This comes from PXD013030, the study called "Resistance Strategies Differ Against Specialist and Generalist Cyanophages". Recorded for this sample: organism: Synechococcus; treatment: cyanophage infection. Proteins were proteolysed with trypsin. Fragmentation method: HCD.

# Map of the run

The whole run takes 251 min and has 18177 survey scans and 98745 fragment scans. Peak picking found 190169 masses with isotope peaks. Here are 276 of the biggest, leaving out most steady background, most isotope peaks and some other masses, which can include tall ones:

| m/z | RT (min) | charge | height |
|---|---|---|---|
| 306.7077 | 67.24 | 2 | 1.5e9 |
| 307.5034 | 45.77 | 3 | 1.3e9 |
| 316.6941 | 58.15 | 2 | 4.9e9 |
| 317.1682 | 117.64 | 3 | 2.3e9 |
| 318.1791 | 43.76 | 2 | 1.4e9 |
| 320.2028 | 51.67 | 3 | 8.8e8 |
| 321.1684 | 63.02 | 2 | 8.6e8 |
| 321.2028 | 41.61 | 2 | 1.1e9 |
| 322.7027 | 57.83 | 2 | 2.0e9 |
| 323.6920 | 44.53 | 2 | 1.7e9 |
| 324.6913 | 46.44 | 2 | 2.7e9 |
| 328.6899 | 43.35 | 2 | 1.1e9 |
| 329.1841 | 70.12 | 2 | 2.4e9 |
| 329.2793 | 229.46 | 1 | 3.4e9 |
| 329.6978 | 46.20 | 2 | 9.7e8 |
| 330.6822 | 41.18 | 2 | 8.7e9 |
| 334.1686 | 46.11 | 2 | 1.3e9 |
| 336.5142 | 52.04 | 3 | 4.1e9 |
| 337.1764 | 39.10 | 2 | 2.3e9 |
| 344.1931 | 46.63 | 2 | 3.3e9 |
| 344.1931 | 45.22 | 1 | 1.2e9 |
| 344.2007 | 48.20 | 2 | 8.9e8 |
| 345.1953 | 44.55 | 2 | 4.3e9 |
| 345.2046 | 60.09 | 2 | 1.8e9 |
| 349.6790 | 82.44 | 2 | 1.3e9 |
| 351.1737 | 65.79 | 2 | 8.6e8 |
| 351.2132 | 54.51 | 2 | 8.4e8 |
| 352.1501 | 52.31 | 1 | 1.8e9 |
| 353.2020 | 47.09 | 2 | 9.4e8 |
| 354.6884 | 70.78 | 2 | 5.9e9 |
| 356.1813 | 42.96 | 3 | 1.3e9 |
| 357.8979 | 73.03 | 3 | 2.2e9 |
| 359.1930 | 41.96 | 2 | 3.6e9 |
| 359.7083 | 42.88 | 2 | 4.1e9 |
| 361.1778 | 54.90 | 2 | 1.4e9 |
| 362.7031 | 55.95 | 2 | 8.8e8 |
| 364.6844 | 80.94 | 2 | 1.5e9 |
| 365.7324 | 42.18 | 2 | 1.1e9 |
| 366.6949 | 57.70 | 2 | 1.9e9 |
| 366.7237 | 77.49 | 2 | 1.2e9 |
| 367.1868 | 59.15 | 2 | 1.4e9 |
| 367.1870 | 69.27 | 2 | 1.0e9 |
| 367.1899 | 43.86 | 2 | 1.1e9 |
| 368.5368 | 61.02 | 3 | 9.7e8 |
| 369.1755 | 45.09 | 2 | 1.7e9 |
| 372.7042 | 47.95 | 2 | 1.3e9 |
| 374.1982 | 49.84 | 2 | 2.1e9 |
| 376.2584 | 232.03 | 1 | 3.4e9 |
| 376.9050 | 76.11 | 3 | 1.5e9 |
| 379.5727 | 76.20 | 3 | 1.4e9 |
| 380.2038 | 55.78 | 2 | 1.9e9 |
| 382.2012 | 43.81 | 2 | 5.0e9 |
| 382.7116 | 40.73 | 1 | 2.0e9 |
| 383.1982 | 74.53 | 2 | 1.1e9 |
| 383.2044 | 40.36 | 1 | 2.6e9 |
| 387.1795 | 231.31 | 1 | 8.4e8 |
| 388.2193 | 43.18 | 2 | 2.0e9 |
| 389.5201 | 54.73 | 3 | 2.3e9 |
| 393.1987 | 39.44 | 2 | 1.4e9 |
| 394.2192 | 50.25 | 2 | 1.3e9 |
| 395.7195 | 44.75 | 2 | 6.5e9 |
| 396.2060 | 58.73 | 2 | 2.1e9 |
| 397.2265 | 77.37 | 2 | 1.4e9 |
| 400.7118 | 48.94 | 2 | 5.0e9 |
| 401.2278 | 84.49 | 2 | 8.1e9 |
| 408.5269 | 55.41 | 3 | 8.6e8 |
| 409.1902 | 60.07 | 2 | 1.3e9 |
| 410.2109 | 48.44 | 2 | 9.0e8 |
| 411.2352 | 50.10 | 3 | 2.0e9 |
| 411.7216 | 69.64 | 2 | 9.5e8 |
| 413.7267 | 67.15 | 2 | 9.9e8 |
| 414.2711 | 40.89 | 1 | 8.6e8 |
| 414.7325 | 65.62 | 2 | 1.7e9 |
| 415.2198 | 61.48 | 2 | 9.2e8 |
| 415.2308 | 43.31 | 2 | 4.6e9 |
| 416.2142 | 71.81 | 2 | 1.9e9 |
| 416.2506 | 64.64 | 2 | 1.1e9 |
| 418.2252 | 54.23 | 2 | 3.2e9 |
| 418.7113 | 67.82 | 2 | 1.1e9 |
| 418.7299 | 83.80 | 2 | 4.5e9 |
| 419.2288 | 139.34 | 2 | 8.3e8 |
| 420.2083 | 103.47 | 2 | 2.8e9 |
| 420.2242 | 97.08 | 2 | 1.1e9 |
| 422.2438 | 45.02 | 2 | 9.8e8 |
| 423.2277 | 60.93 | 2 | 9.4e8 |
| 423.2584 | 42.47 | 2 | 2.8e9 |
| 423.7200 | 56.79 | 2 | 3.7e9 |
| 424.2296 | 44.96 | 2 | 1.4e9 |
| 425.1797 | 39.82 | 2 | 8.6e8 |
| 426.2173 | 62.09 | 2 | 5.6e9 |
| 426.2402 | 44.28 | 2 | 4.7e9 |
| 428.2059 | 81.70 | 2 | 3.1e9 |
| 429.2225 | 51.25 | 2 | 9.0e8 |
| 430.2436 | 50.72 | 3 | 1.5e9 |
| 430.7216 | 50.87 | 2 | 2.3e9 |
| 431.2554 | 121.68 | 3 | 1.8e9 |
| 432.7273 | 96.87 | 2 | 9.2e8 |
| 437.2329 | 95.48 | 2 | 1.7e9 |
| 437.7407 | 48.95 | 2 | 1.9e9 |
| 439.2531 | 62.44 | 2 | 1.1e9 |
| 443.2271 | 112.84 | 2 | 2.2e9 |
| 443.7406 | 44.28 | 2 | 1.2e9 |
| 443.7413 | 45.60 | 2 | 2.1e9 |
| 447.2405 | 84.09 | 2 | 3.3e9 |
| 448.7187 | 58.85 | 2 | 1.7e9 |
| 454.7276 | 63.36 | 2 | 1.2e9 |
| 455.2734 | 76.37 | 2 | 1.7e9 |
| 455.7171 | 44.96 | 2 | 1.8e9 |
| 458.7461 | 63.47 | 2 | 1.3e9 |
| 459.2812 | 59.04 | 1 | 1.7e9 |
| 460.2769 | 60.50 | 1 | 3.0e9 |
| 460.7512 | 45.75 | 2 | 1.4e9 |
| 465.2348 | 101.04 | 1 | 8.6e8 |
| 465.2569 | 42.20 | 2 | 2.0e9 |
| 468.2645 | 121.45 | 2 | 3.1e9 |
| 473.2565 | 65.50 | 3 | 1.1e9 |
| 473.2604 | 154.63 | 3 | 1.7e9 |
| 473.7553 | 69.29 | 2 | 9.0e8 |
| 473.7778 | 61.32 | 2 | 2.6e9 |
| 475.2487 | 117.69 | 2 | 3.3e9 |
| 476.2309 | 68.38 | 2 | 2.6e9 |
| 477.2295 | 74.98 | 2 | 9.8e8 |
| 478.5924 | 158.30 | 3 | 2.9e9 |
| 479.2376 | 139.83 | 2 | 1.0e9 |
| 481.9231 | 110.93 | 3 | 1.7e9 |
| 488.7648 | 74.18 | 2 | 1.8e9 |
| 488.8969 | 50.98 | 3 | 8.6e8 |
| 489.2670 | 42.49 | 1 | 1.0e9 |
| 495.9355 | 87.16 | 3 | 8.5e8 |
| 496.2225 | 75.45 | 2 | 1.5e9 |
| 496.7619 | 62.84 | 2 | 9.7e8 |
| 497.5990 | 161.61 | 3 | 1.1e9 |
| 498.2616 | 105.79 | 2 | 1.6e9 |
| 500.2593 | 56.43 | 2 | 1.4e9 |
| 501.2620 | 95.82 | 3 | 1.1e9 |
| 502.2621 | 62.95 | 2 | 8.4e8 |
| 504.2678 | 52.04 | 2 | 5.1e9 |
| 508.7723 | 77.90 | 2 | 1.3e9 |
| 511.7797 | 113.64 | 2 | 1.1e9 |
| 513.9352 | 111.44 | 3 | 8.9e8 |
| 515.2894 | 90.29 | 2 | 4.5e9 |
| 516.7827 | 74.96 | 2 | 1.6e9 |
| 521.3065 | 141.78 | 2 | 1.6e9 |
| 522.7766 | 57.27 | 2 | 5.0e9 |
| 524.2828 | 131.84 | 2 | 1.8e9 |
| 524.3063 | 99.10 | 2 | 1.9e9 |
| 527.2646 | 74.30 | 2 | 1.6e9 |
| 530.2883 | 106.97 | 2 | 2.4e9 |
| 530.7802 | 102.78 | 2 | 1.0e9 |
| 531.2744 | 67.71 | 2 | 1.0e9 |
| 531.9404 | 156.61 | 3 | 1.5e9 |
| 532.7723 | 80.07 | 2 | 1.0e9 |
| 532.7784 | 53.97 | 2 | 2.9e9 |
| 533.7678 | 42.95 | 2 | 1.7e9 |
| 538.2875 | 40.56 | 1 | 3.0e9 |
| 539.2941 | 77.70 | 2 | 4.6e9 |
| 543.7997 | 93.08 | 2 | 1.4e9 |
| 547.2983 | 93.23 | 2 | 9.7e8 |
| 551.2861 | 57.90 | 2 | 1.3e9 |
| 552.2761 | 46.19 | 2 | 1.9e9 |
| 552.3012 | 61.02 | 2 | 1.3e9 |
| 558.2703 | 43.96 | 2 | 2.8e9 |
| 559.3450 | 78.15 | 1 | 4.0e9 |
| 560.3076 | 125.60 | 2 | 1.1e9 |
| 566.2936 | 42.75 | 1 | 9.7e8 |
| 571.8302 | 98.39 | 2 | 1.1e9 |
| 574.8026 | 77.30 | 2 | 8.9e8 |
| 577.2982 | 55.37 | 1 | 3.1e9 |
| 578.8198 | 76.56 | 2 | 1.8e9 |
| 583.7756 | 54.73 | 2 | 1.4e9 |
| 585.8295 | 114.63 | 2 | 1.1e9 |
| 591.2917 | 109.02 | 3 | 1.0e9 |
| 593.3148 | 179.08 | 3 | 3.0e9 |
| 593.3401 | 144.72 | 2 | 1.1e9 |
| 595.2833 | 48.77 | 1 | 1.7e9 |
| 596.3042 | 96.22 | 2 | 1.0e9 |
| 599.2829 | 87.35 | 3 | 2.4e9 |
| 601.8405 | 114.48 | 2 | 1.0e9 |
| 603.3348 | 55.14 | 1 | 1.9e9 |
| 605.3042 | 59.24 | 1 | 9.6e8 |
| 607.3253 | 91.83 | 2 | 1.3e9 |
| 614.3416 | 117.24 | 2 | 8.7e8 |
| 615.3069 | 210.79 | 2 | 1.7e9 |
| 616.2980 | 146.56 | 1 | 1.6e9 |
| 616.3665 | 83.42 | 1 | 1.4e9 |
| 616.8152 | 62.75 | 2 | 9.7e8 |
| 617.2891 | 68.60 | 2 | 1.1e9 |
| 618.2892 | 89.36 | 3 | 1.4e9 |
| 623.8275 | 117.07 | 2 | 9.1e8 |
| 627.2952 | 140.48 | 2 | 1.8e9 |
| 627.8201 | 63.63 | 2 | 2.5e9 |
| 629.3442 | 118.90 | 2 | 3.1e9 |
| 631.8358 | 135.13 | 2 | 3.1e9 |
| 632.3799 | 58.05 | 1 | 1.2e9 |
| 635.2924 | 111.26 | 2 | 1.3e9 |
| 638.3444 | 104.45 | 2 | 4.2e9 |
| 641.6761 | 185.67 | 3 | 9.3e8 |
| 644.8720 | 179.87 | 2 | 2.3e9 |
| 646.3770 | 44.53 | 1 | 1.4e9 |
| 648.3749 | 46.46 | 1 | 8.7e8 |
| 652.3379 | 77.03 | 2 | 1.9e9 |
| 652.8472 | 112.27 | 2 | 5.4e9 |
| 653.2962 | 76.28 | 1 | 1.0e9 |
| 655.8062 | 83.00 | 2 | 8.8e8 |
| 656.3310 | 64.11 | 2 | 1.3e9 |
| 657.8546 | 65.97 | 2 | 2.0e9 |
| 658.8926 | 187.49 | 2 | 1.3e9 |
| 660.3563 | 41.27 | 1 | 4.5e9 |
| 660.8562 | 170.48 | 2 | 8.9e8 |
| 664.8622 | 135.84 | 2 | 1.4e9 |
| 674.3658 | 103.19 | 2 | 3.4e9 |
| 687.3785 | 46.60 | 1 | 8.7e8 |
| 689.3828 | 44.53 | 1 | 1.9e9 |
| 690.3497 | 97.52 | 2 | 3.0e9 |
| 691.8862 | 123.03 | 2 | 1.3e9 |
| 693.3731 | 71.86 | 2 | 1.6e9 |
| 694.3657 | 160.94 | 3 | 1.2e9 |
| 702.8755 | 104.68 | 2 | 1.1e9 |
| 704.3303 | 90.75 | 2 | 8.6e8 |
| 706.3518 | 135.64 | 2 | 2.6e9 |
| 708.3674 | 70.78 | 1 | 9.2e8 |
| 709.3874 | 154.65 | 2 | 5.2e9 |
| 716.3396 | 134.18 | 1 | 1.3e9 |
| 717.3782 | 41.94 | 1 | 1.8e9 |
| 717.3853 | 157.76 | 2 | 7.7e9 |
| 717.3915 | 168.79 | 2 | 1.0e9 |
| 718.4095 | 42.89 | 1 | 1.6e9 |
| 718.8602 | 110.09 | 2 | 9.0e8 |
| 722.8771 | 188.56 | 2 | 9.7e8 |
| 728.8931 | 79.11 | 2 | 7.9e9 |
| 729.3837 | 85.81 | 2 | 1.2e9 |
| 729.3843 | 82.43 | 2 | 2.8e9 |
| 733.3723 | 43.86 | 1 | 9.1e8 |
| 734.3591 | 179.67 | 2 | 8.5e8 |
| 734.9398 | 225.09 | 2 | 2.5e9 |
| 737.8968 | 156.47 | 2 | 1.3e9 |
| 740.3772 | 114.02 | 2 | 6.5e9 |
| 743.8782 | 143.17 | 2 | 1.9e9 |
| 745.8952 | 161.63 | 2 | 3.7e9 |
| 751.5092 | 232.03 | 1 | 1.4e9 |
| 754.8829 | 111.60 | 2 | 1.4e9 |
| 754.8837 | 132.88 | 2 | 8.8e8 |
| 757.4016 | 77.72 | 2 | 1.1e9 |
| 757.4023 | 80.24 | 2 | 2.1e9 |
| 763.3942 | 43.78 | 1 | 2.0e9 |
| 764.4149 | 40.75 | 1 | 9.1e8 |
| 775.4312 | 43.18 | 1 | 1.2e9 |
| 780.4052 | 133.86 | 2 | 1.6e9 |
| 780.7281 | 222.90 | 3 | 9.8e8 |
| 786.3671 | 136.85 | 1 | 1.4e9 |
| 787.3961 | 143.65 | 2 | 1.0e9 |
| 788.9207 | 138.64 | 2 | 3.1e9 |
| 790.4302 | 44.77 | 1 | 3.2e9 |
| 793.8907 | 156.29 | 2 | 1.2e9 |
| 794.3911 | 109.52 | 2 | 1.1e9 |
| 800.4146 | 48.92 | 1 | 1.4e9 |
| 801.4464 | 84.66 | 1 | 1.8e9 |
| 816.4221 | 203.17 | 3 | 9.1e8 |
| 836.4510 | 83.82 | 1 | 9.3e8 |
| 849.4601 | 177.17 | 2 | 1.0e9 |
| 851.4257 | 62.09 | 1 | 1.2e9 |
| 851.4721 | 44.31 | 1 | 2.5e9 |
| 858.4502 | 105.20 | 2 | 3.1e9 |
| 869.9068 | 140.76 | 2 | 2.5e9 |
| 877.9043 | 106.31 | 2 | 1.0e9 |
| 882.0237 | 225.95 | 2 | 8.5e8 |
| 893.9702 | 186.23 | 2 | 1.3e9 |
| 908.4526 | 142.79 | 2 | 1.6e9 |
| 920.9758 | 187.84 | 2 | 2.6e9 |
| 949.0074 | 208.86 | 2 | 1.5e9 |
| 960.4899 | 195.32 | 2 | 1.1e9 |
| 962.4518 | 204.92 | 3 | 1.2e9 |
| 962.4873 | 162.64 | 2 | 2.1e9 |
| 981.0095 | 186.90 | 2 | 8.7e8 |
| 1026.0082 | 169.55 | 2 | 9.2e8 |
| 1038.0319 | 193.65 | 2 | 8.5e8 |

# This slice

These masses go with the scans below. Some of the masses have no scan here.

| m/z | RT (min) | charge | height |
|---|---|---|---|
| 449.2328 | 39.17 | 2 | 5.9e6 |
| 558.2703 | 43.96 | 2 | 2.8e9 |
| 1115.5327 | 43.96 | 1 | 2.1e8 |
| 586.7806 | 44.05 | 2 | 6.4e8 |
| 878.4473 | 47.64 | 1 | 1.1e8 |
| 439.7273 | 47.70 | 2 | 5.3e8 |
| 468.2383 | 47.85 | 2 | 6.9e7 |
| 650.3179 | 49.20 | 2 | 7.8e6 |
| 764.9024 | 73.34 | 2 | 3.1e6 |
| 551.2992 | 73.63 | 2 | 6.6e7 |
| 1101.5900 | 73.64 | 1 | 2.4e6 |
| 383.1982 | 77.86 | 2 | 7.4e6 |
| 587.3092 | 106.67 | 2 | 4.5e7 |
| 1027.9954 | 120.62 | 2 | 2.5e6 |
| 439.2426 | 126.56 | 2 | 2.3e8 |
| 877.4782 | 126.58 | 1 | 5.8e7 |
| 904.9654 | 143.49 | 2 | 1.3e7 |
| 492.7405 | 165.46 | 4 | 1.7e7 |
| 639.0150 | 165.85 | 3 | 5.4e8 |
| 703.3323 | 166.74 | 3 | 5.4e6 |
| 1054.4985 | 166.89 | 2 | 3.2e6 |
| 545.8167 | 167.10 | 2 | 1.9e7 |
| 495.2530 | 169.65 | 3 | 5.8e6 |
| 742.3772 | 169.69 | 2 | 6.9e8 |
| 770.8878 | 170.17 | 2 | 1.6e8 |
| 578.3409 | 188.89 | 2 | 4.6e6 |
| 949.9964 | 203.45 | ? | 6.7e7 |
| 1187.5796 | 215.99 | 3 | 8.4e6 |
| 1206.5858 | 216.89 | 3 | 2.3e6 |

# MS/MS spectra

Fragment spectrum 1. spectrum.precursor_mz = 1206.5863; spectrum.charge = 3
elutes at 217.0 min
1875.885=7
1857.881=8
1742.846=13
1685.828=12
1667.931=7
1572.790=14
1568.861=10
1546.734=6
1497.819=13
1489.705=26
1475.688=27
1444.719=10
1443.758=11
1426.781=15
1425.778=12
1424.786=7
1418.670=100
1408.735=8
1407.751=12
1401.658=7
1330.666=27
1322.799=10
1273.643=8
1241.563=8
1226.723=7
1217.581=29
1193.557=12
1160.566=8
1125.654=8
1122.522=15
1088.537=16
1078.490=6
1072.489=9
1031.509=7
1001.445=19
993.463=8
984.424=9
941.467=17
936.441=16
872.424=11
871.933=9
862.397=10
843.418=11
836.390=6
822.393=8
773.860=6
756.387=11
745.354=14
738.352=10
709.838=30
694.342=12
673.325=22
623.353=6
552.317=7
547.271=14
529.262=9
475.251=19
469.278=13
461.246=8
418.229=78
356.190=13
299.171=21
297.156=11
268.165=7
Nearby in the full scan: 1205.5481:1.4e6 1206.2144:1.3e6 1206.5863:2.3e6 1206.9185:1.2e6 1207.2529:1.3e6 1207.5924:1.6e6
Peak identities: 1418.670 [y12]; 418.229 [y4]; 709.838 [y12^2+]; 1217.581 [b11]; 1330.666 [b12]; 1489.705 [y13]; 299.171 [int GQI]; 941.467 [b9]; 936.441 [y8]; 1088.537 [b10]; 1122.522 [y9]; 745.354 [y13^2+]; 547.271 [y5]; 1572.790 [b14]; 356.190 [b3]; 1742.846 [y16]; 469.278 [b4]; 1193.557 [y10]; 694.342 [y6]; 1685.828 [y15]; 1443.758 [b13]; 297.156 [int APQ]; 756.387 [b7]; 843.418 [y15^2+]; 529.262 [y5-18]; 871.933 [y16^2+]; 1857.881 [y17]; 822.393 [y7]; 268.165 [int PVA]; 1875.885 [b17]; 552.317 [b5-18]; 623.353 [b6-18]
Top candidate: [Carbamidomethyl]-IGQITADGQFEILESTDGPVAPQAWNQFEPSSK
P(correct): 0.65

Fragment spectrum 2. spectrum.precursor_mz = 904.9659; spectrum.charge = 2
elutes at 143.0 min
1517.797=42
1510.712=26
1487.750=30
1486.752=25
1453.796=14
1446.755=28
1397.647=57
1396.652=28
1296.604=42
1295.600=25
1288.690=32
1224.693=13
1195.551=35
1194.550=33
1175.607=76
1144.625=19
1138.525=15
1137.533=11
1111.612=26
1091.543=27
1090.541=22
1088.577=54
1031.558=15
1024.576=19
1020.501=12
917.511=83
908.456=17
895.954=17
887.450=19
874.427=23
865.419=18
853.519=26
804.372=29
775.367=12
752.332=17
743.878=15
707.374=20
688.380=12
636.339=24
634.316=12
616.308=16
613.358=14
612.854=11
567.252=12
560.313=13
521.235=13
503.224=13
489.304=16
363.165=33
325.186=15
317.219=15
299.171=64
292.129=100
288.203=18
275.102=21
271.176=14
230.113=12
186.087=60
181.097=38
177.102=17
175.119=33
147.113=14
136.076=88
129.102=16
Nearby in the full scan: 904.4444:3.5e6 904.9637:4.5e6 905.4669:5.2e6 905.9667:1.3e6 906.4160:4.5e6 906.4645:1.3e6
Peak identities: 292.129 [b2]; 136.076 [imm Y]; 917.511 [y9]; 1175.607 [y12]; 1088.577 [y11]; 1517.797 [y16]; 363.165 [b3]; 1288.690 [y13]; 1446.755 [y15]; 1111.612 [y12-64]; 853.519 [y9-64]; 636.339 [y6]; 275.102 [b2-17]; 707.374 [y7]; 1024.576 [y11-64]; 895.954 [precursor-18^2+]; 129.102 [y1-18]; 616.308 [b6-18]; 489.304 [y5]; 1031.558 [y10]; 317.219 [y3]; 325.186 [int NPL]; 1453.796 [y16-64]; 147.113 [y1]; 503.224 [b5-18]; 521.235 [b5]; 1224.693 [y13-64]; 230.113 [int AGT]; 634.316 [b6]
Top candidate: YQAGTLSGNPLAM[Oxidation]TAGIK
P(correct): 0.99

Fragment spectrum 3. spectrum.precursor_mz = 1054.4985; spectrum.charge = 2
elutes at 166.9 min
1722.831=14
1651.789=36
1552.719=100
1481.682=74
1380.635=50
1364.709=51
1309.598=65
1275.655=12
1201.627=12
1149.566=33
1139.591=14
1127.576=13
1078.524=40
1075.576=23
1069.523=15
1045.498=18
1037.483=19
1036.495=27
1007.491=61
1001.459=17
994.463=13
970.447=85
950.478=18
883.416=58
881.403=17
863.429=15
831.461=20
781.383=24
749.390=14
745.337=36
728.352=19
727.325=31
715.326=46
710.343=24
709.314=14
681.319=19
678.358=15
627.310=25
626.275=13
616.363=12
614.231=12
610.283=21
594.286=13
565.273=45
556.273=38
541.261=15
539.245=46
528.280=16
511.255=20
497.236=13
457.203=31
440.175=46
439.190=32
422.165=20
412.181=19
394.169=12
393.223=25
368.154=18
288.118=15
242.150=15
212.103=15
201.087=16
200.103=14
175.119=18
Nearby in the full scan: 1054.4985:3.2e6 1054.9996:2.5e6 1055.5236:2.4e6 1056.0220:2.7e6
Peak identities: 1552.719 [y16]; 1481.682 [y15]; 1309.598 [y13]; 1007.491 [y10]; 1380.635 [y14]; 565.273 [y5]; 1078.524 [y11]; 556.273 [b6]; 1651.789 [y17]; 1149.566 [y12]; 439.190 [b5-18]; 457.203 [b5]; 627.310 [b7]; 393.223 [y3]; 781.383 [b9-18]; 710.343 [b8-18]; 728.352 [b8]; 368.154 [b4-18]; 175.119 [y1]; 1045.498 [precursor-18^2+]; 950.478 [y9]; 528.280 [a6]; 242.150 [int AVA]; 212.103 [b2]; 863.429 [y8]; 678.358 [y6]; 200.103 [int AAG]; 749.390 [y7]; 1722.831 [y18]
Top candidate: [Carbamidomethyl]-GPSSAVATAC[Carbamidomethyl]AAGSNAIGDAFR
P(correct): 0.40

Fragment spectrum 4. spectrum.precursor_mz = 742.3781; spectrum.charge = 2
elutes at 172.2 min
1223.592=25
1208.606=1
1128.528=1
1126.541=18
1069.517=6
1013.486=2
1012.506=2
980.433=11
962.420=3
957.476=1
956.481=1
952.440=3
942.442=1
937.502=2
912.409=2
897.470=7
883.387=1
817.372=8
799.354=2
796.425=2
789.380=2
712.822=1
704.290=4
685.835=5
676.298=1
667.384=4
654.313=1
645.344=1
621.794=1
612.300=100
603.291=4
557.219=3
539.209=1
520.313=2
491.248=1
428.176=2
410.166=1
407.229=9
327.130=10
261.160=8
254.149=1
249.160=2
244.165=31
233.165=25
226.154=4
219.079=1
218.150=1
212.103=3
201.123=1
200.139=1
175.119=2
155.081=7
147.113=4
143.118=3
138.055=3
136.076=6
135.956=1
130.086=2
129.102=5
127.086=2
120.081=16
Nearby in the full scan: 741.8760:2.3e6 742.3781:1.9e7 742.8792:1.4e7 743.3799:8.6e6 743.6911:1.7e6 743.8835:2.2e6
Peak identities: 612.300 [y11^2+]; 244.165 [y2]; 1223.592 [y11]; 233.165 [a2]; 1126.541 [y10]; 120.081 [imm F]; 327.130 [int PGGD]; 407.229 [y3]; 817.372 [b8]; 261.160 [b2]; 897.470 [y7]; 155.081 [int PG]; 1069.517 [y9]; 136.076 [imm Y]; 685.835 [y12^2+]; 129.102 [y1-18]; 226.154 [y2-18]; 147.113 [y1]; 603.291 [y11-18^2+]; 667.384 [y5]; 557.219 [int PGGDTE]; 212.103 [int PGG]; 796.425 [y6]; 789.380 [a8]; 799.354 [b8-18]; 1012.506 [y8]; 127.086 [int PG-28]; 520.313 [y4]; 130.086 [y1-17]; 428.176 [int PGGDT]; 491.248 [int TEFL]
Top candidate: IFPGGDTEFLYPK
P(correct): 0.99

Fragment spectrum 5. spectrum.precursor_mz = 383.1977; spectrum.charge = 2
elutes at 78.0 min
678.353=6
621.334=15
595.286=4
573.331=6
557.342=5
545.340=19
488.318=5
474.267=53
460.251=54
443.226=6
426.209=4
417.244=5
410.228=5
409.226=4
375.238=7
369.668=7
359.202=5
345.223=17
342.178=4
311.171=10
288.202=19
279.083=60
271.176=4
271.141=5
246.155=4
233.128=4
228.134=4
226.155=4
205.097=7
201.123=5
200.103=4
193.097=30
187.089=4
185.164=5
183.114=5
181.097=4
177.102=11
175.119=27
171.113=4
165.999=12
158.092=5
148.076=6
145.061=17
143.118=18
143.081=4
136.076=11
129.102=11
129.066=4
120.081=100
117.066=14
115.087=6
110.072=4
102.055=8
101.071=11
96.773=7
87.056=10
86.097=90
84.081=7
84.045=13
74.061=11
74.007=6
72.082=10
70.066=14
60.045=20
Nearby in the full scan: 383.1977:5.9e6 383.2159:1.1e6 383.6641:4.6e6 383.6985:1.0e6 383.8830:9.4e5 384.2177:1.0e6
Peak identities: 120.081 [imm F]; 86.097 [imm L/I]; 474.267 [y4]; 175.119 [y1]; 60.045 [a1]; 288.202 [y2]; 145.061 [b2]; 621.334 [y5]; 117.066 [a2]; 84.045 [imm E-18]; 177.102 [int GF-28]; 311.171 [y5^2+]; 102.055 [imm E]; 205.097 [int GF]; 678.353 [y6]; 417.244 [y3]; 158.092 [y1-17]; 271.176 [y2-17]
Top candidate: SGFGEIR
P(correct): 0.99

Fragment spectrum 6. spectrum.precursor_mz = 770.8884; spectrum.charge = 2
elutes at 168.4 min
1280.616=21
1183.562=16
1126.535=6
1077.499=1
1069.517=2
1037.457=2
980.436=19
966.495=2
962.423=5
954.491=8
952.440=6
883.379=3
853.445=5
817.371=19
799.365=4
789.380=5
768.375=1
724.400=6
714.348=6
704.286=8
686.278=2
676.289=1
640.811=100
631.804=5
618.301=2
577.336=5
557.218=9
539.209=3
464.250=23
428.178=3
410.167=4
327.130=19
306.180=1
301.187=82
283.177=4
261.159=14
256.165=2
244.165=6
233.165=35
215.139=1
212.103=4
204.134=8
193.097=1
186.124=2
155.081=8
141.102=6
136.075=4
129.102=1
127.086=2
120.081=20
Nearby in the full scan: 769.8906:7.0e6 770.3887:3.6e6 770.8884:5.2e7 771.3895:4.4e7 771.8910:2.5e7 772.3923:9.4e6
Peak identities: none
Top candidate: no peptide assigned

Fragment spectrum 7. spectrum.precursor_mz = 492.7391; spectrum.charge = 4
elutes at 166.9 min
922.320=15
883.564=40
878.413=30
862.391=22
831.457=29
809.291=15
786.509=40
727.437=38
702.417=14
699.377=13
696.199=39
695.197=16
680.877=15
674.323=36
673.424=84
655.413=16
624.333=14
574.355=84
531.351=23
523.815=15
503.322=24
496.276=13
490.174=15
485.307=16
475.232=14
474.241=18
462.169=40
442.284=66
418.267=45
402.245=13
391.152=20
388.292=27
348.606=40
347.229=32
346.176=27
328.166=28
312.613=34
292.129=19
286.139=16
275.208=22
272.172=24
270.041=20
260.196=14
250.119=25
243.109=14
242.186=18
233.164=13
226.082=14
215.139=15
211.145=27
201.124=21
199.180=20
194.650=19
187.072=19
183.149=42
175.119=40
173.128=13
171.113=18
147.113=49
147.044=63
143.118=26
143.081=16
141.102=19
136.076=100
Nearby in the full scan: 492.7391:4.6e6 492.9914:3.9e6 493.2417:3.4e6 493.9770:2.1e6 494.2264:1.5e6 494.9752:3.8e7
Peak identities: 136.076 [imm Y]; 574.355 [y5]; 673.424 [y6]; 442.284 [y8^2+]; 147.113 [y1]; 786.509 [y7]; 883.564 [y8]; 388.292 [y3]; 503.322 [y4]; 275.208 [y2]; 194.650 [y3^2+]; 655.413 [y6-18]; 485.307 [y4-18]; 286.139 [int VAD]; 695.197 [b7]; 922.320 [b9]; 523.815 [y9^2+]; 243.109 [b2]; 226.082 [b2-17]; 496.276 [int PLVAD]
Top candidate: NQGGLGDINYPLVADLKK and an iron(III) ion in place of three protons (+52.911 Da), position not fixed by the fragments
P(correct): 0.90

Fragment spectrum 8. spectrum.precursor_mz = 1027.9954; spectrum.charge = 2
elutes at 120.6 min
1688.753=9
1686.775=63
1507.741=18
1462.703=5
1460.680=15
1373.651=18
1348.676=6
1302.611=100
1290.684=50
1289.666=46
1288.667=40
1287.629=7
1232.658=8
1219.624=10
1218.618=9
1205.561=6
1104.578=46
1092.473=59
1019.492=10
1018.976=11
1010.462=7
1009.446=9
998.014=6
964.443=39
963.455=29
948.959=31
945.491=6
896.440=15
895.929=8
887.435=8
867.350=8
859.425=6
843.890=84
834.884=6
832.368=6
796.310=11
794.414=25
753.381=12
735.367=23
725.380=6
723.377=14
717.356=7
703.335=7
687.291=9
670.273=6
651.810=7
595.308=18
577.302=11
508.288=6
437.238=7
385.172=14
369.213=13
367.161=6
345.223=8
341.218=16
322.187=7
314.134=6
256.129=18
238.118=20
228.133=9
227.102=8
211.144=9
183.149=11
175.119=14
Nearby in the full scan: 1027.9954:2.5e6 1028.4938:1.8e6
Peak identities: 1302.611 [y12]; 843.890 [y16^2+]; 1686.775 [y16]; 1092.473 [y10]; 948.959 [y18^2+]; 735.367 [b8-18]; 238.118 [b3-18]; 595.308 [b6]; 1373.651 [y13]; 256.129 [b3]; 341.218 [a4]; 1460.680 [y14]; 385.172 [int PESA]; 175.119 [y1]; 369.213 [b4]; 753.381 [b8]; 183.149 [int PL-28]; 577.302 [b6-18]; 228.133 [a3]; 211.144 [int PL]; 227.102 [int PE]; 437.238 [int PLPE]; 651.810 [y12^2+]; 834.884 [y16-18^2+]; 725.380 [a8]; 314.134 [int PES]; 1205.561 [y11]
Top candidate: GTPLPESAPLPQAGSC[Carbamidomethyl]ETSR
P(correct): 0.99

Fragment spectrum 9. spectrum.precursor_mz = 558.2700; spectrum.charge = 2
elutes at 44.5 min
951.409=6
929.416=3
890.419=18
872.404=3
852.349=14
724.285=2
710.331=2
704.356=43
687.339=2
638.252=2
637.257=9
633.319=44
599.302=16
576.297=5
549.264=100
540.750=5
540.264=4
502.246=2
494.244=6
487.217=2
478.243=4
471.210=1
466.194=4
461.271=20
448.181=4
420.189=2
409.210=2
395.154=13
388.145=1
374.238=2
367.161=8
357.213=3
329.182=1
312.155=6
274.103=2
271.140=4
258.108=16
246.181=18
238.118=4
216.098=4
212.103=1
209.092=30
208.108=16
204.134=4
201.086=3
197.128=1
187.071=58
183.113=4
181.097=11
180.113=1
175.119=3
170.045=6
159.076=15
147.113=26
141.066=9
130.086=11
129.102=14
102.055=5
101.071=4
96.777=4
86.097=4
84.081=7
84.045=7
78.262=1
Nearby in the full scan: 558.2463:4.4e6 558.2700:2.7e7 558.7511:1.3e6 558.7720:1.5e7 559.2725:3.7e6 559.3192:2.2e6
Peak identities: 549.264 [precursor-18^2+]; 187.071 [int GE]; 633.319 [y6]; 704.356 [y7]; 209.092 [b2-17]; 147.113 [y1]; 461.271 [y4]; 890.419 [y9]; 246.181 [y2]; 258.108 [int GEA]; 208.108 [b2-18]; 159.076 [int GE-28]; 852.349 [b9-18]; 129.102 [y1-18]; 395.154 [b4-17]; 130.086 [y1-17]; 637.257 [b7-18]; 84.081 [imm K-17]; 84.045 [imm E-18]; 494.244 [y10^2+]; 951.409 [b10-18]; 102.055 [imm E]; 576.297 [y5]; 216.098 [int SQ]; 101.071 [a1]; 466.194 [b5-17]; 872.404 [y9-18]; 357.213 [y3-17]; 201.086 [int EA]; 724.285 [b8-18]; 374.238 [y3]; 388.145 [int GDSQ]
Top candidate: QPGEAGDSQVK
P(correct): 0.99

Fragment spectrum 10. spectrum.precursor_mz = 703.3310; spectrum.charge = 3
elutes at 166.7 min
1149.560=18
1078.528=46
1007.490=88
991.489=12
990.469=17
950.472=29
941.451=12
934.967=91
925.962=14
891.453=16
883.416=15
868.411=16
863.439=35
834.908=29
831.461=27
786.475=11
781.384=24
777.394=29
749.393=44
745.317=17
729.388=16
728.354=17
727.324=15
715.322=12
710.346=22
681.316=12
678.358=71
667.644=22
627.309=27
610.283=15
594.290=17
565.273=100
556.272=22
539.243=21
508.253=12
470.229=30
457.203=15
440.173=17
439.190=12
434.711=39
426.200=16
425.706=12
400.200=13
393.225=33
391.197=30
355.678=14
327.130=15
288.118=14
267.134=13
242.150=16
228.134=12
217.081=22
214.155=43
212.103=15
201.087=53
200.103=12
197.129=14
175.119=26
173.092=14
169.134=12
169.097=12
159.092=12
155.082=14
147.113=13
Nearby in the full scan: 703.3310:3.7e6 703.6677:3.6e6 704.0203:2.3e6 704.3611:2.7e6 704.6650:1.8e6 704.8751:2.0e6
Peak identities: 565.273 [y5]; 1007.490 [y10]; 678.358 [y6]; 1078.528 [y11]; 749.393 [y7]; 863.439 [y8]; 393.225 [y3]; 950.472 [y9]; 627.309 [b7]; 175.119 [y1]; 781.384 [b9-18]; 556.272 [b6]; 710.346 [b8-18]; 1149.560 [y12]; 728.354 [b8]; 990.469 [y10-17]; 242.150 [int AVA]; 212.103 [b2]; 457.203 [b5]; 155.082 [int AT-18]; 173.092 [int AT]; 439.190 [b5-18]; 200.103 [int AAG]; 508.253 [y4]
Top candidate: [Carbamidomethyl]-GPSSAVATAC[Carbamidomethyl]AAGSNAIGDAFR
P(correct): 0.30

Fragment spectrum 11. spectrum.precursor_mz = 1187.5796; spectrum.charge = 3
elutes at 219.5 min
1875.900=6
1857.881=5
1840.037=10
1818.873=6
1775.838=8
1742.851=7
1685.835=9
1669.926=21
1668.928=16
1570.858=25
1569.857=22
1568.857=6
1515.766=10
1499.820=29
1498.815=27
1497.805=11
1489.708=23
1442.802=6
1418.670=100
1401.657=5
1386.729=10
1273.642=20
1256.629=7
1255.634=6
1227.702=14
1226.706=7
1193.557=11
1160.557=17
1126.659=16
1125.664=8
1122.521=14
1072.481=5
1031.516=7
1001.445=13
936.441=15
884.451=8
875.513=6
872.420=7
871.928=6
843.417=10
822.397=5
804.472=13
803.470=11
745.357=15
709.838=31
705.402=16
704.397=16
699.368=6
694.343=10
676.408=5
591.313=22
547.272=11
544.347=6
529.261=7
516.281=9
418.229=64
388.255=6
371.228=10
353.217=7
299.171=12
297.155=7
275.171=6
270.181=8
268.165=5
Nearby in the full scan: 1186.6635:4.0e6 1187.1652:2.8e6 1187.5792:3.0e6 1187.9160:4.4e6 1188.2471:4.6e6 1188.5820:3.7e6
Peak identities: 1418.670 [y12]; 418.229 [y4]; 709.838 [y12^2+]; 1489.708 [y13]; 1273.642 [b12]; 1160.557 [b11]; 936.441 [y8]; 745.357 [y13^2+]; 1122.521 [y9]; 299.171 [b3]; 1193.557 [y10]; 547.272 [y5]; 1515.766 [b14]; 1386.729 [b13]; 694.343 [y6]; 843.417 [y15^2+]; 1685.835 [y15]; 884.451 [b9]; 1031.516 [b10]; 529.261 [y5-18]; 297.155 [int APQ]; 1742.851 [y16]; 1256.629 [b12-18 isotope]; 1875.900 [b18]; 1818.873 [b17]; 1255.634 [b12-18]; 699.368 [b7]; 871.928 [y16^2+]; 1857.881 [y17]; 268.165 [int PVA]; 822.397 [y7]
Top candidate: IGQITADGQFEILESTDGPVAPQAWNQFEPSSK
P(correct): 0.99

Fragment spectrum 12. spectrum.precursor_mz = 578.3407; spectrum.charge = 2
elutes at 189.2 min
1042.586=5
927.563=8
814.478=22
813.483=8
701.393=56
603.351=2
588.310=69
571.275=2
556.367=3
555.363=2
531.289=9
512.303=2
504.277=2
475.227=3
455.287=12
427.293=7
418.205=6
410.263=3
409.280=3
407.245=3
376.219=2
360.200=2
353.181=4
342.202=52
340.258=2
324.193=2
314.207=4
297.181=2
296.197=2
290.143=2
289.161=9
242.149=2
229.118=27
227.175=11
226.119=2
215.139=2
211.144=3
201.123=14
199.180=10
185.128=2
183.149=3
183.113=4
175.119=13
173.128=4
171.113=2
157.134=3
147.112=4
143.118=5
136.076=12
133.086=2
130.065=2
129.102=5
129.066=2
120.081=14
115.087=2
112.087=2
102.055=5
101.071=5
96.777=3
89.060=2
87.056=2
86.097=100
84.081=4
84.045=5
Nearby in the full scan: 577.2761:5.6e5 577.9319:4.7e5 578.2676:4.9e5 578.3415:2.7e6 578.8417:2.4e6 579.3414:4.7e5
Peak identities: 86.097 [imm L/I]; 588.310 [y5]; 701.393 [y6]; 342.202 [b3]; 229.118 [b2]; 814.478 [y7]; 201.123 [a2]; 175.119 [y1]; 455.287 [b4]; 227.175 [int LL]; 199.180 [int LL-28]; 531.289 [y4]; 289.161 [y2]; 927.563 [y8]; 427.293 [a4]; 418.205 [y3]; 1042.586 [y9]; 84.045 [imm E-18]; 143.118 [int LG-28]; 102.055 [imm E]; 314.207 [a3]; 171.113 [int LG]; 340.258 [int LLL]; 324.193 [b3-18]; 112.087 [imm R-17]; 87.056 [imm N]
Top candidate: LDLLLGLENR
P(correct): 0.99

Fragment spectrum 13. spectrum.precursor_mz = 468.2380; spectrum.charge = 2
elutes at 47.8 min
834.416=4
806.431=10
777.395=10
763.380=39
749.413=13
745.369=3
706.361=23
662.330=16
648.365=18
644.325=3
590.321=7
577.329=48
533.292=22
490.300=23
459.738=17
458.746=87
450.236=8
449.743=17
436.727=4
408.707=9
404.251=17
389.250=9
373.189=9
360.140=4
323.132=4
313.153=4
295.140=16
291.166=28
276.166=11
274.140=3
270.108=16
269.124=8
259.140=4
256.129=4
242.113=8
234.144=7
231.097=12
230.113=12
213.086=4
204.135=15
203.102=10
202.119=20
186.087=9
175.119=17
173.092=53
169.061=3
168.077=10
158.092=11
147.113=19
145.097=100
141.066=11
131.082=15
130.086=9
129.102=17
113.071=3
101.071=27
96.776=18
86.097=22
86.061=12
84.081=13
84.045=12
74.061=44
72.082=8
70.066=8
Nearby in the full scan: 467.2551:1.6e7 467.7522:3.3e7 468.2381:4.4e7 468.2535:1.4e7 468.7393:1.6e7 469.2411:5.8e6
Peak identities: 145.097 [a2]; 173.092 [b2]; 74.061 [a1]; 763.380 [y6]; 86.097 [imm L/I]; 533.292 [y4]; 147.113 [y1]; 129.102 [y1-18]; 662.330 [y5]; 84.081 [imm K-17]; 84.045 [imm E-18]; 373.189 [y6-18^2+]; 130.086 [y1-17]; 408.707 [y7-18^2+]; 234.144 [y2]; 834.416 [y7]; 256.129 [b3-18]; 274.140 [b3]; 745.369 [y6-18]; 644.325 [y5-18]
Top candidate: TATEE[Carbamidomethyl]LSK
P(correct): 0.25

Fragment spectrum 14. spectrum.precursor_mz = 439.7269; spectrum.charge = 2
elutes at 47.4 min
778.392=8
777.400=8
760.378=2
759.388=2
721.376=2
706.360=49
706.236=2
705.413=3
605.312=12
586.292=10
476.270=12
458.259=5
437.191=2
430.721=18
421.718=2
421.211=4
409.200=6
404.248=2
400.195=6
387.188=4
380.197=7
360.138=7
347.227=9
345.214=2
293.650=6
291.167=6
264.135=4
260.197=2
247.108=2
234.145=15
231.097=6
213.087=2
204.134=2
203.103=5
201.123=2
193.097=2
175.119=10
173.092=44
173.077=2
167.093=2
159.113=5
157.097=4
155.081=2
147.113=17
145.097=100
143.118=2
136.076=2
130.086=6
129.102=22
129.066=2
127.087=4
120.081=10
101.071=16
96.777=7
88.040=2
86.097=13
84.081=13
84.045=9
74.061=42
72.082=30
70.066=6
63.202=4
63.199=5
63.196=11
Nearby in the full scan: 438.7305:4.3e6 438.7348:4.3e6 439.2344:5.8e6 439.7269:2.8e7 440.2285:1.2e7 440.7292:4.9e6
Peak identities: 145.097 [a2]; 706.360 [y6]; 173.092 [b2]; 74.061 [a1]; 129.102 [y1-18]; 430.721 [precursor-18^2+]; 147.113 [y1]; 234.145 [y2]; 84.081 [imm K-17]; 86.097 [imm L/I]; 476.270 [y4]; 605.312 [y5]; 347.227 [y3]; 84.045 [imm E-18]; 777.400 [y7]; 380.197 [y7-18^2+]; 360.138 [int TEE]; 130.086 [y1-17]; 231.097 [int TE]; 458.259 [y4-18]; 203.103 [int TE-28]; 759.388 [y7-18]; 155.081 [b2-18]; 760.378 [y7-17]; 213.087 [int TE-18]; 201.123 [int LS]
Top candidate: TATEELSK
P(correct): 0.99

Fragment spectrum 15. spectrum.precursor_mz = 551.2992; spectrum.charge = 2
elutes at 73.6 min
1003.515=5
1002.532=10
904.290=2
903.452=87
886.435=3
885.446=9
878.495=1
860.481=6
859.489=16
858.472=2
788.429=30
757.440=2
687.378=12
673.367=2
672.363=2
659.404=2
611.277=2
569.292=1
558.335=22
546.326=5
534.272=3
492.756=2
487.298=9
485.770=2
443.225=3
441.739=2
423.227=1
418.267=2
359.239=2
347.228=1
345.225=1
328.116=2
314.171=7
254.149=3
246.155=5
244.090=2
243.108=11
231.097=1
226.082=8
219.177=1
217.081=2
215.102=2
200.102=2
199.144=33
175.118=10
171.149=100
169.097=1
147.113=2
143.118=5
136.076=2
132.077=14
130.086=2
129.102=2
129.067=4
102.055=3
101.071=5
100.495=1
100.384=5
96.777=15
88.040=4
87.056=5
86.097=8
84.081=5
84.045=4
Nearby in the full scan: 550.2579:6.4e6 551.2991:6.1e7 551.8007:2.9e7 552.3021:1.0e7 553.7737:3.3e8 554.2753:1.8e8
Peak identities: 171.149 [a2]; 903.452 [y8]; 199.144 [b2]; 788.429 [y7]; 558.335 [y5]; 687.378 [y6]; 175.118 [y1]; 885.446 [y8-18]; 487.298 [y4]; 86.097 [imm L/I]; 314.171 [b3]; 246.155 [y2]; 101.071 [imm Q]; 88.040 [imm D]; 84.045 [imm E-18]; 443.225 [y8-18^2+]; 102.055 [imm E]; 217.081 [int DT]; 359.239 [y3]; 200.102 [int AQ]; 492.756 [y9-18^2+]; 215.102 [int VD]; 231.097 [int TE]
Top candidate: VVDTEAQLAR
P(correct): 0.99

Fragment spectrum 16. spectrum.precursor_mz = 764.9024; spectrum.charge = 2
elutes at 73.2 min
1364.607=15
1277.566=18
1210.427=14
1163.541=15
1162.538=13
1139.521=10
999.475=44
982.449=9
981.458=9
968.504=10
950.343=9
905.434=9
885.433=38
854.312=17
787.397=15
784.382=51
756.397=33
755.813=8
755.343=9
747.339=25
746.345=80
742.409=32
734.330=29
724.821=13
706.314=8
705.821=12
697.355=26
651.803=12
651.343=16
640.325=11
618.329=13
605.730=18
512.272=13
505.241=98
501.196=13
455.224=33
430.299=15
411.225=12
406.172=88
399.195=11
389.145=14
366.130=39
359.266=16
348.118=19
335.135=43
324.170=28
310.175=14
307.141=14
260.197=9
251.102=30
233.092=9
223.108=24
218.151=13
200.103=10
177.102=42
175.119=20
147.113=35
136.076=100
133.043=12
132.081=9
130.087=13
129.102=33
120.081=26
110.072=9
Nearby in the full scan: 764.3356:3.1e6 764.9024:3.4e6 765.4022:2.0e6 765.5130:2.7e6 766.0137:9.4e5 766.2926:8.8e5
Peak identities: 147.113 [y1]; 129.102 [y1-18]; 742.409 [b6]; 787.397 [y7]; 130.087 [y1-17]; 218.151 [y2]; 411.225 [b7-18^2+]; 968.504 [b8]
Top candidate: RTLEIEPENQTAK
P(correct): 0.90

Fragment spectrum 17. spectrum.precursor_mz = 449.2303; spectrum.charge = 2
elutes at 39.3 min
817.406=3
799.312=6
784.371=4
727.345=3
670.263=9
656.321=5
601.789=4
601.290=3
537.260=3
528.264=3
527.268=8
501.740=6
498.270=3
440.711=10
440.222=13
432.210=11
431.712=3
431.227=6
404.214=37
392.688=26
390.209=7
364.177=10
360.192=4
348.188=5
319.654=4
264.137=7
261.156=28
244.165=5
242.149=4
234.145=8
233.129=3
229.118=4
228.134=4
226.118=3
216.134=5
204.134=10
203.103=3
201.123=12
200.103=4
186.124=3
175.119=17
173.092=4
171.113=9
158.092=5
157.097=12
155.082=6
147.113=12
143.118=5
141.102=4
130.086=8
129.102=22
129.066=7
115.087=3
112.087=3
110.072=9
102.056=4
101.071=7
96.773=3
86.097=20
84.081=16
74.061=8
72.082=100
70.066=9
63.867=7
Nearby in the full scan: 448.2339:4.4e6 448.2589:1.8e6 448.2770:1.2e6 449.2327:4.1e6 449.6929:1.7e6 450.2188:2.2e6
Peak identities: 392.688 [y7^2+]; 86.097 [imm L/I]; 175.119 [y1]; 440.222 [precursor-18^2+]; 364.177 [y6^2+]; 110.072 [imm H]; 171.113 [b2]; 527.268 [y4]; 101.071 [imm Q]; 264.137 [y4^2+]; 390.209 [y3]; 158.092 [y1-17]; 143.118 [a2]; 102.056 [imm E]; 784.371 [y7]; 242.149 [b3]; 319.654 [y5-18^2+]; 112.087 [imm R-17]; 727.345 [y6]
Top candidate: LGAEHSQR
P(correct): 0.98

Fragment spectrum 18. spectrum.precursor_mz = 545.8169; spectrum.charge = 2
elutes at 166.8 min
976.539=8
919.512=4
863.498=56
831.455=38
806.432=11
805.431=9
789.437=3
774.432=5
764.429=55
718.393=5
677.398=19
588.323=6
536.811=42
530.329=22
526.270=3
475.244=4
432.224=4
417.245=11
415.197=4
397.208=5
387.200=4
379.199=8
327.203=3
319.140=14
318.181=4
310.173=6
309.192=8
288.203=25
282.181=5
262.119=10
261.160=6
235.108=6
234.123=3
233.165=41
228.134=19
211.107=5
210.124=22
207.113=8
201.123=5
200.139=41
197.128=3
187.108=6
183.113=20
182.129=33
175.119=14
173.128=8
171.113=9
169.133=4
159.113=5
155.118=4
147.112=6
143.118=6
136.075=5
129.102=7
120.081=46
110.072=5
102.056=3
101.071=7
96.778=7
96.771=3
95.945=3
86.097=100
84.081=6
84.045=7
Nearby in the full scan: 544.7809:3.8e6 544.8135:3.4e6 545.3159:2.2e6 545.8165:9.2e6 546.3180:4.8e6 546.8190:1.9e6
Peak identities: 86.097 [imm L/I]; 863.498 [y7]; 764.429 [y6]; 120.081 [imm F]; 536.811 [precursor-18^2+]; 233.165 [int FL-28]; 200.139 [a2]; 288.203 [y2]; 210.124 [b2-18]; 530.329 [y4]; 228.134 [b2]; 677.398 [y5]; 175.119 [y1]; 417.245 [y3]; 309.192 [b3-18]; 207.113 [int SF-28]; 101.071 [a1]; 84.045 [imm E-18]; 187.108 [int VS]; 235.108 [int SF]; 261.160 [int FL]; 310.173 [b3-17]; 211.107 [b2-17]; 397.208 [b4-17]; 159.113 [int VS-28]; 102.056 [imm E]; 327.203 [b3]
Top candidate: QVVSFLELR
P(correct): 0.99

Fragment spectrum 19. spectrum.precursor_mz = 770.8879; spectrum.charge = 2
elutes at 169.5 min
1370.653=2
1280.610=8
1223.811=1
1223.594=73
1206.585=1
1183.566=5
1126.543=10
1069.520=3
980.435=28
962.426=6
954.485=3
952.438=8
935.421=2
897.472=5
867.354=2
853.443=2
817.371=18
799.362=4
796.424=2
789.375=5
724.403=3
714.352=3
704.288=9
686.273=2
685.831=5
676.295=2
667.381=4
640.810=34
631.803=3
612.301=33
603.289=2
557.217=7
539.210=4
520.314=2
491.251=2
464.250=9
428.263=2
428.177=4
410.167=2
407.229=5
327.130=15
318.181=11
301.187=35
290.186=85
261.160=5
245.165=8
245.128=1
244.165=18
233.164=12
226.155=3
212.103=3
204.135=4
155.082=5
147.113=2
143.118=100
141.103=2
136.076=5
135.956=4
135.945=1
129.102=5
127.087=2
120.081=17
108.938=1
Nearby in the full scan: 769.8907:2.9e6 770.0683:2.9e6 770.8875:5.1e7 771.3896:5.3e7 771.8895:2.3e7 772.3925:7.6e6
Against scan 4, this peptide measures about 57.02 Da heavier. Recurring here: that scan's y5, y6, y7, y9, y10, y11, y11^2+ and y12^2+. Moved by the same mass: scan 4's b2 to 318.181.
Peak identities: 143.118 [a1]; 290.186 [a2]; 1223.594 [y11]; 612.301 [y11^2+]; 244.165 [y2]; 120.081 [imm F]; 327.130 [int PGGD]; 233.164 [int FL-28]; 318.181 [b2]; 1126.543 [y10]; 557.217 [int PGGDTE]; 685.831 [y12^2+]; 407.229 [y3]; 897.472 [y7]; 136.076 [imm Y]; 155.082 [int PG]; 129.102 [y1-18]; 261.160 [int FL]; 667.381 [y5]; 428.177 [int PGGDT]; 1069.520 [y9]; 212.103 [int PGG]; 226.155 [y2-18]; 1370.653 [y12]; 796.424 [y6]; 603.289 [y11-18^2+]; 491.251 [int TEFL]; 127.087 [int PG-28]; 520.314 [y4]; 147.113 [y1]; 245.128 [int FP]
Top candidate: [Carbamidomethyl]-IFPGGDTEFLYPK
P(correct): 0.70

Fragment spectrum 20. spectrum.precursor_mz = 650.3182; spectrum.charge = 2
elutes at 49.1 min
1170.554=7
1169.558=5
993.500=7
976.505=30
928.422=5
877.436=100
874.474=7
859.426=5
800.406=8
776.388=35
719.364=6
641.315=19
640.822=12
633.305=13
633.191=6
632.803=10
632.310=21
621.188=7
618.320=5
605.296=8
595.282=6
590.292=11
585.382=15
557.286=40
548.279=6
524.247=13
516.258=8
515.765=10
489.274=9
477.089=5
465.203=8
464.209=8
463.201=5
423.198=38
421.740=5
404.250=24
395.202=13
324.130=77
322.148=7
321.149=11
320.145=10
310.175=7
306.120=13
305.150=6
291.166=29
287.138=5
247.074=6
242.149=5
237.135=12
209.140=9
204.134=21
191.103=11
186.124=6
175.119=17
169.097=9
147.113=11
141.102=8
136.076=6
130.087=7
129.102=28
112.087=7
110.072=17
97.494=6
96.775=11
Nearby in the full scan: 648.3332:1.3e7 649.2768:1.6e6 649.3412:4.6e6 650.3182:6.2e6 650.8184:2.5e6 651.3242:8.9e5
Peak identities: 877.436 [y9]; 324.130 [b3]; 557.286 [y11^2+]; 423.198 [b4]; 776.388 [y8]; 976.505 [y10]; 641.315 [precursor-18^2+]; 175.119 [y1]; 110.072 [imm H]; 395.202 [a4]; 524.247 [b5]; 306.120 [b3-18]; 237.135 [int HV]; 209.140 [int HV-28]; 489.274 [y5]; 112.087 [imm R-17]; 719.364 [y7]; 548.279 [y11-18^2+]; 859.426 [y9-18]; 618.320 [y6]
Top candidate: GEHVTGTEGVSAR
P(correct): 0.99

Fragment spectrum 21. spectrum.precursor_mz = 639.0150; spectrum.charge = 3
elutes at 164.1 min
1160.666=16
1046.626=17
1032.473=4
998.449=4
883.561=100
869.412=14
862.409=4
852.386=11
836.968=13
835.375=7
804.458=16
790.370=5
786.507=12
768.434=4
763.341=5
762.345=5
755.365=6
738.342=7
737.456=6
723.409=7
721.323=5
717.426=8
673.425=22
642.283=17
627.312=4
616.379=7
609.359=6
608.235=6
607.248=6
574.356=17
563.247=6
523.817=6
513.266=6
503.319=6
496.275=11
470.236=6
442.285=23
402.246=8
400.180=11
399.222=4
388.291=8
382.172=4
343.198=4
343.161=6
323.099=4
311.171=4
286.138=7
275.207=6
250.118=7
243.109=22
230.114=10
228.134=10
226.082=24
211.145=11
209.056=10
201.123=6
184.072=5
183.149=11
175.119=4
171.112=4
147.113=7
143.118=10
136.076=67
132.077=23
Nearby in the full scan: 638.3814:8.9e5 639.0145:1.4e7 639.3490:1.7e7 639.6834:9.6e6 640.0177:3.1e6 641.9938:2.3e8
Against scan 7, the neutral mass is about 52.90 Da lighter. The peaks in common include that scan's y3, y4, y5, y6, y7, y8, y8^2+ and y9^2+. Moved by the same mass: that scan's b7 to 642.283, b9 to 869.412.
Peak identities: 883.561 [y8]; 136.076 [imm Y]; 226.082 [b2-17]; 442.285 [y8^2+]; 673.425 [y6]; 243.109 [b2]; 642.283 [b7]; 1046.626 [y9]; 574.356 [y5]; 1160.666 [y10]; 869.412 [b9]; 836.968 [y16^2+]; 786.507 [y7]; 211.145 [int PL]; 400.180 [int GDIN]; 852.386 [b9-17]; 496.275 [int PLVAD]; 183.149 [int PL-28]; 143.118 [int GL-28]; 228.134 [int IN]; 388.291 [y3]; 723.409 [y13^2+]; 286.138 [int LGD]; 147.113 [y1]; 738.342 [b8-17]; 755.365 [b8]; 609.359 [int PLVADL]; 470.236 [b5]; 503.319 [y4]; 275.207 [y2]; 523.817 [y9^2+]; 343.161 [int DIN]; 1032.473 [b10]; 399.222 [int LGDI]; 171.112 [int GL]
Top candidate: NQGGLGDINYPLVADLKK
P(correct): 0.99

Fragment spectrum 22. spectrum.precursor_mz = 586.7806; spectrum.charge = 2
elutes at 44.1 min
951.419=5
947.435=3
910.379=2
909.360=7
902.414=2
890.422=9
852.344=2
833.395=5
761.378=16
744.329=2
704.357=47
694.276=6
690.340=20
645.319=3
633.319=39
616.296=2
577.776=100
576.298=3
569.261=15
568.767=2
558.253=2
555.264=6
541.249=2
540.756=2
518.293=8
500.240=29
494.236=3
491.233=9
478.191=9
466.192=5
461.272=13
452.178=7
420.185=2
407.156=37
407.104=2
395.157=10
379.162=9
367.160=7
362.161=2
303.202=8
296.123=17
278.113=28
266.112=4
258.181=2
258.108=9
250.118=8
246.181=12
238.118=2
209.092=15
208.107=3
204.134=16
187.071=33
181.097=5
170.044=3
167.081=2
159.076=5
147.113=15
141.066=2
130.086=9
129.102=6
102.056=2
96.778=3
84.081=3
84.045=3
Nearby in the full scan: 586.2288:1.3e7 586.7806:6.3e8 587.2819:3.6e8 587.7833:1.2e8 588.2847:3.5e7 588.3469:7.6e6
Peak identities: 577.776 [precursor-18^2+]; 704.357 [y7]; 633.319 [y6]; 187.071 [int GE]; 147.113 [y1]; 461.272 [y4]; 246.181 [y2]; 890.422 [y9]; 258.108 [int GEA]; 130.086 [y1-17]; 909.360 [b9-18]; 452.178 [b4-17]; 694.276 [b7-18]; 129.102 [y1-18]; 159.076 [int GE-28]; 833.395 [y8]; 266.112 [b2-17]; 84.081 [imm K-17]; 576.298 [y5]; 494.236 [y10^2+]; 84.045 [imm E-18]; 102.056 [imm E]; 616.296 [y6-17]
Top candidate: [Carbamidomethyl]-QPGEAGDSQVK
P(correct): 0.35
Also possible: QPGE[Carbamidomethyl]AGDSQVK [0.25]; QPGEAGD[Carbamidomethyl]SQVK [0.10]
The site of the modification is ambiguous.

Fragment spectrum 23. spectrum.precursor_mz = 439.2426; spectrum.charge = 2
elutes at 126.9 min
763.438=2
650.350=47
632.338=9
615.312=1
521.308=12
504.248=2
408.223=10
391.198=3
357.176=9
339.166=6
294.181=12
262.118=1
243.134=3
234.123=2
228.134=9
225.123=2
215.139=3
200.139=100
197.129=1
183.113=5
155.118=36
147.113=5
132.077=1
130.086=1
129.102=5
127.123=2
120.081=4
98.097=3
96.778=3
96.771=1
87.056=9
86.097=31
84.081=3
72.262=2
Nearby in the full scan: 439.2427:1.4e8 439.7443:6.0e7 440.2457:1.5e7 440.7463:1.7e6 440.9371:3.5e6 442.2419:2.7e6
Peak identities: 200.139 [a2]; 650.350 [y5]; 86.097 [imm L/I]; 521.308 [y4]; 294.181 [y2]; 408.223 [y3]; 228.134 [b2]; 87.056 [a1]; 632.338 [y5-18]; 357.176 [b3]; 339.166 [b3-18]; 147.113 [y1]; 129.102 [y1-18]; 120.081 [imm F]; 391.198 [y3-17]; 84.081 [imm K-17]; 243.134 [int IE]; 215.139 [int IE-28]; 504.248 [int ELNF]; 234.123 [int NF-28]; 225.123 [int IE-18]; 763.438 [y6]; 130.086 [y1-17]; 262.118 [int NF]
Top candidate: [Carbamidomethyl]-GIELNFK
P(correct): 0.85

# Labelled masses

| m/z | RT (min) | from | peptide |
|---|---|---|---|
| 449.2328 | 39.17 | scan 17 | LGAEHSQR |
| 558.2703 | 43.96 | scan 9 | QPGEAGDSQVK |
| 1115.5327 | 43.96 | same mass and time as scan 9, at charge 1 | QPGEAGDSQVK |
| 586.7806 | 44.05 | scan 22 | [Carbamidomethyl]-QPGEAGDSQVK (only a guess) |
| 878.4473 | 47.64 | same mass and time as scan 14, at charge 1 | TATEELSK |
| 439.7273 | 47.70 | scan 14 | TATEELSK |
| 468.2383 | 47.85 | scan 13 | TATEE[Carbamidomethyl]LSK (only a guess) |
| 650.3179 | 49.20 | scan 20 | GEHVTGTEGVSAR |
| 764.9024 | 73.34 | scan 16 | RTLEIEPENQTAK |
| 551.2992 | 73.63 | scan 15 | VVDTEAQLAR |
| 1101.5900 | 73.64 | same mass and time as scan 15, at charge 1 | VVDTEAQLAR |
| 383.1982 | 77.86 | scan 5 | SGFGEIR |
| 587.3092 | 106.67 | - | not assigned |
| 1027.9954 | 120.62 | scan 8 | GTPLPESAPLPQAGSC[Carbamidomethyl]ETSR |
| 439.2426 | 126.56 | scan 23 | [Carbamidomethyl]-GIELNFK |
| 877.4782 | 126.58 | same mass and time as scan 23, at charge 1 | [Carbamidomethyl]-GIELNFK |
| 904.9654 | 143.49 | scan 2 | YQAGTLSGNPLAM[Oxidation]TAGIK |
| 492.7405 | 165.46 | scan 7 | NQGGLGDINYPLVADLKK plus an iron(III) ion in place of three protons (+52.911 Da), site not determined |
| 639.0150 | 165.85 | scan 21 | NQGGLGDINYPLVADLKK |
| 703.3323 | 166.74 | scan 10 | [Carbamidomethyl]-GPSSAVATAC[Carbamidomethyl]AAGSNAIGDAFR (only a guess) |
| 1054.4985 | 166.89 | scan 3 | [Carbamidomethyl]-GPSSAVATAC[Carbamidomethyl]AAGSNAIGDAFR (only a guess) |
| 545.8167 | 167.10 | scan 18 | QVVSFLELR |
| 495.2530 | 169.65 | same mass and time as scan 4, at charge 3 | IFPGGDTEFLYPK |
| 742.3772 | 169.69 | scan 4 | IFPGGDTEFLYPK |
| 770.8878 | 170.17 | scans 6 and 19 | [Carbamidomethyl]-IFPGGDTEFLYPK (uncertain) |
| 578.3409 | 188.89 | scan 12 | LDLLLGLENR |
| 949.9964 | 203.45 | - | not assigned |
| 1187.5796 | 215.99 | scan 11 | IGQITADGQFEILESTDGPVAPQAWNQFEPSSK |
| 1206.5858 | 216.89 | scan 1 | [Carbamidomethyl]-IGQITADGQFEILESTDGPVAPQAWNQFEPSSK (uncertain) |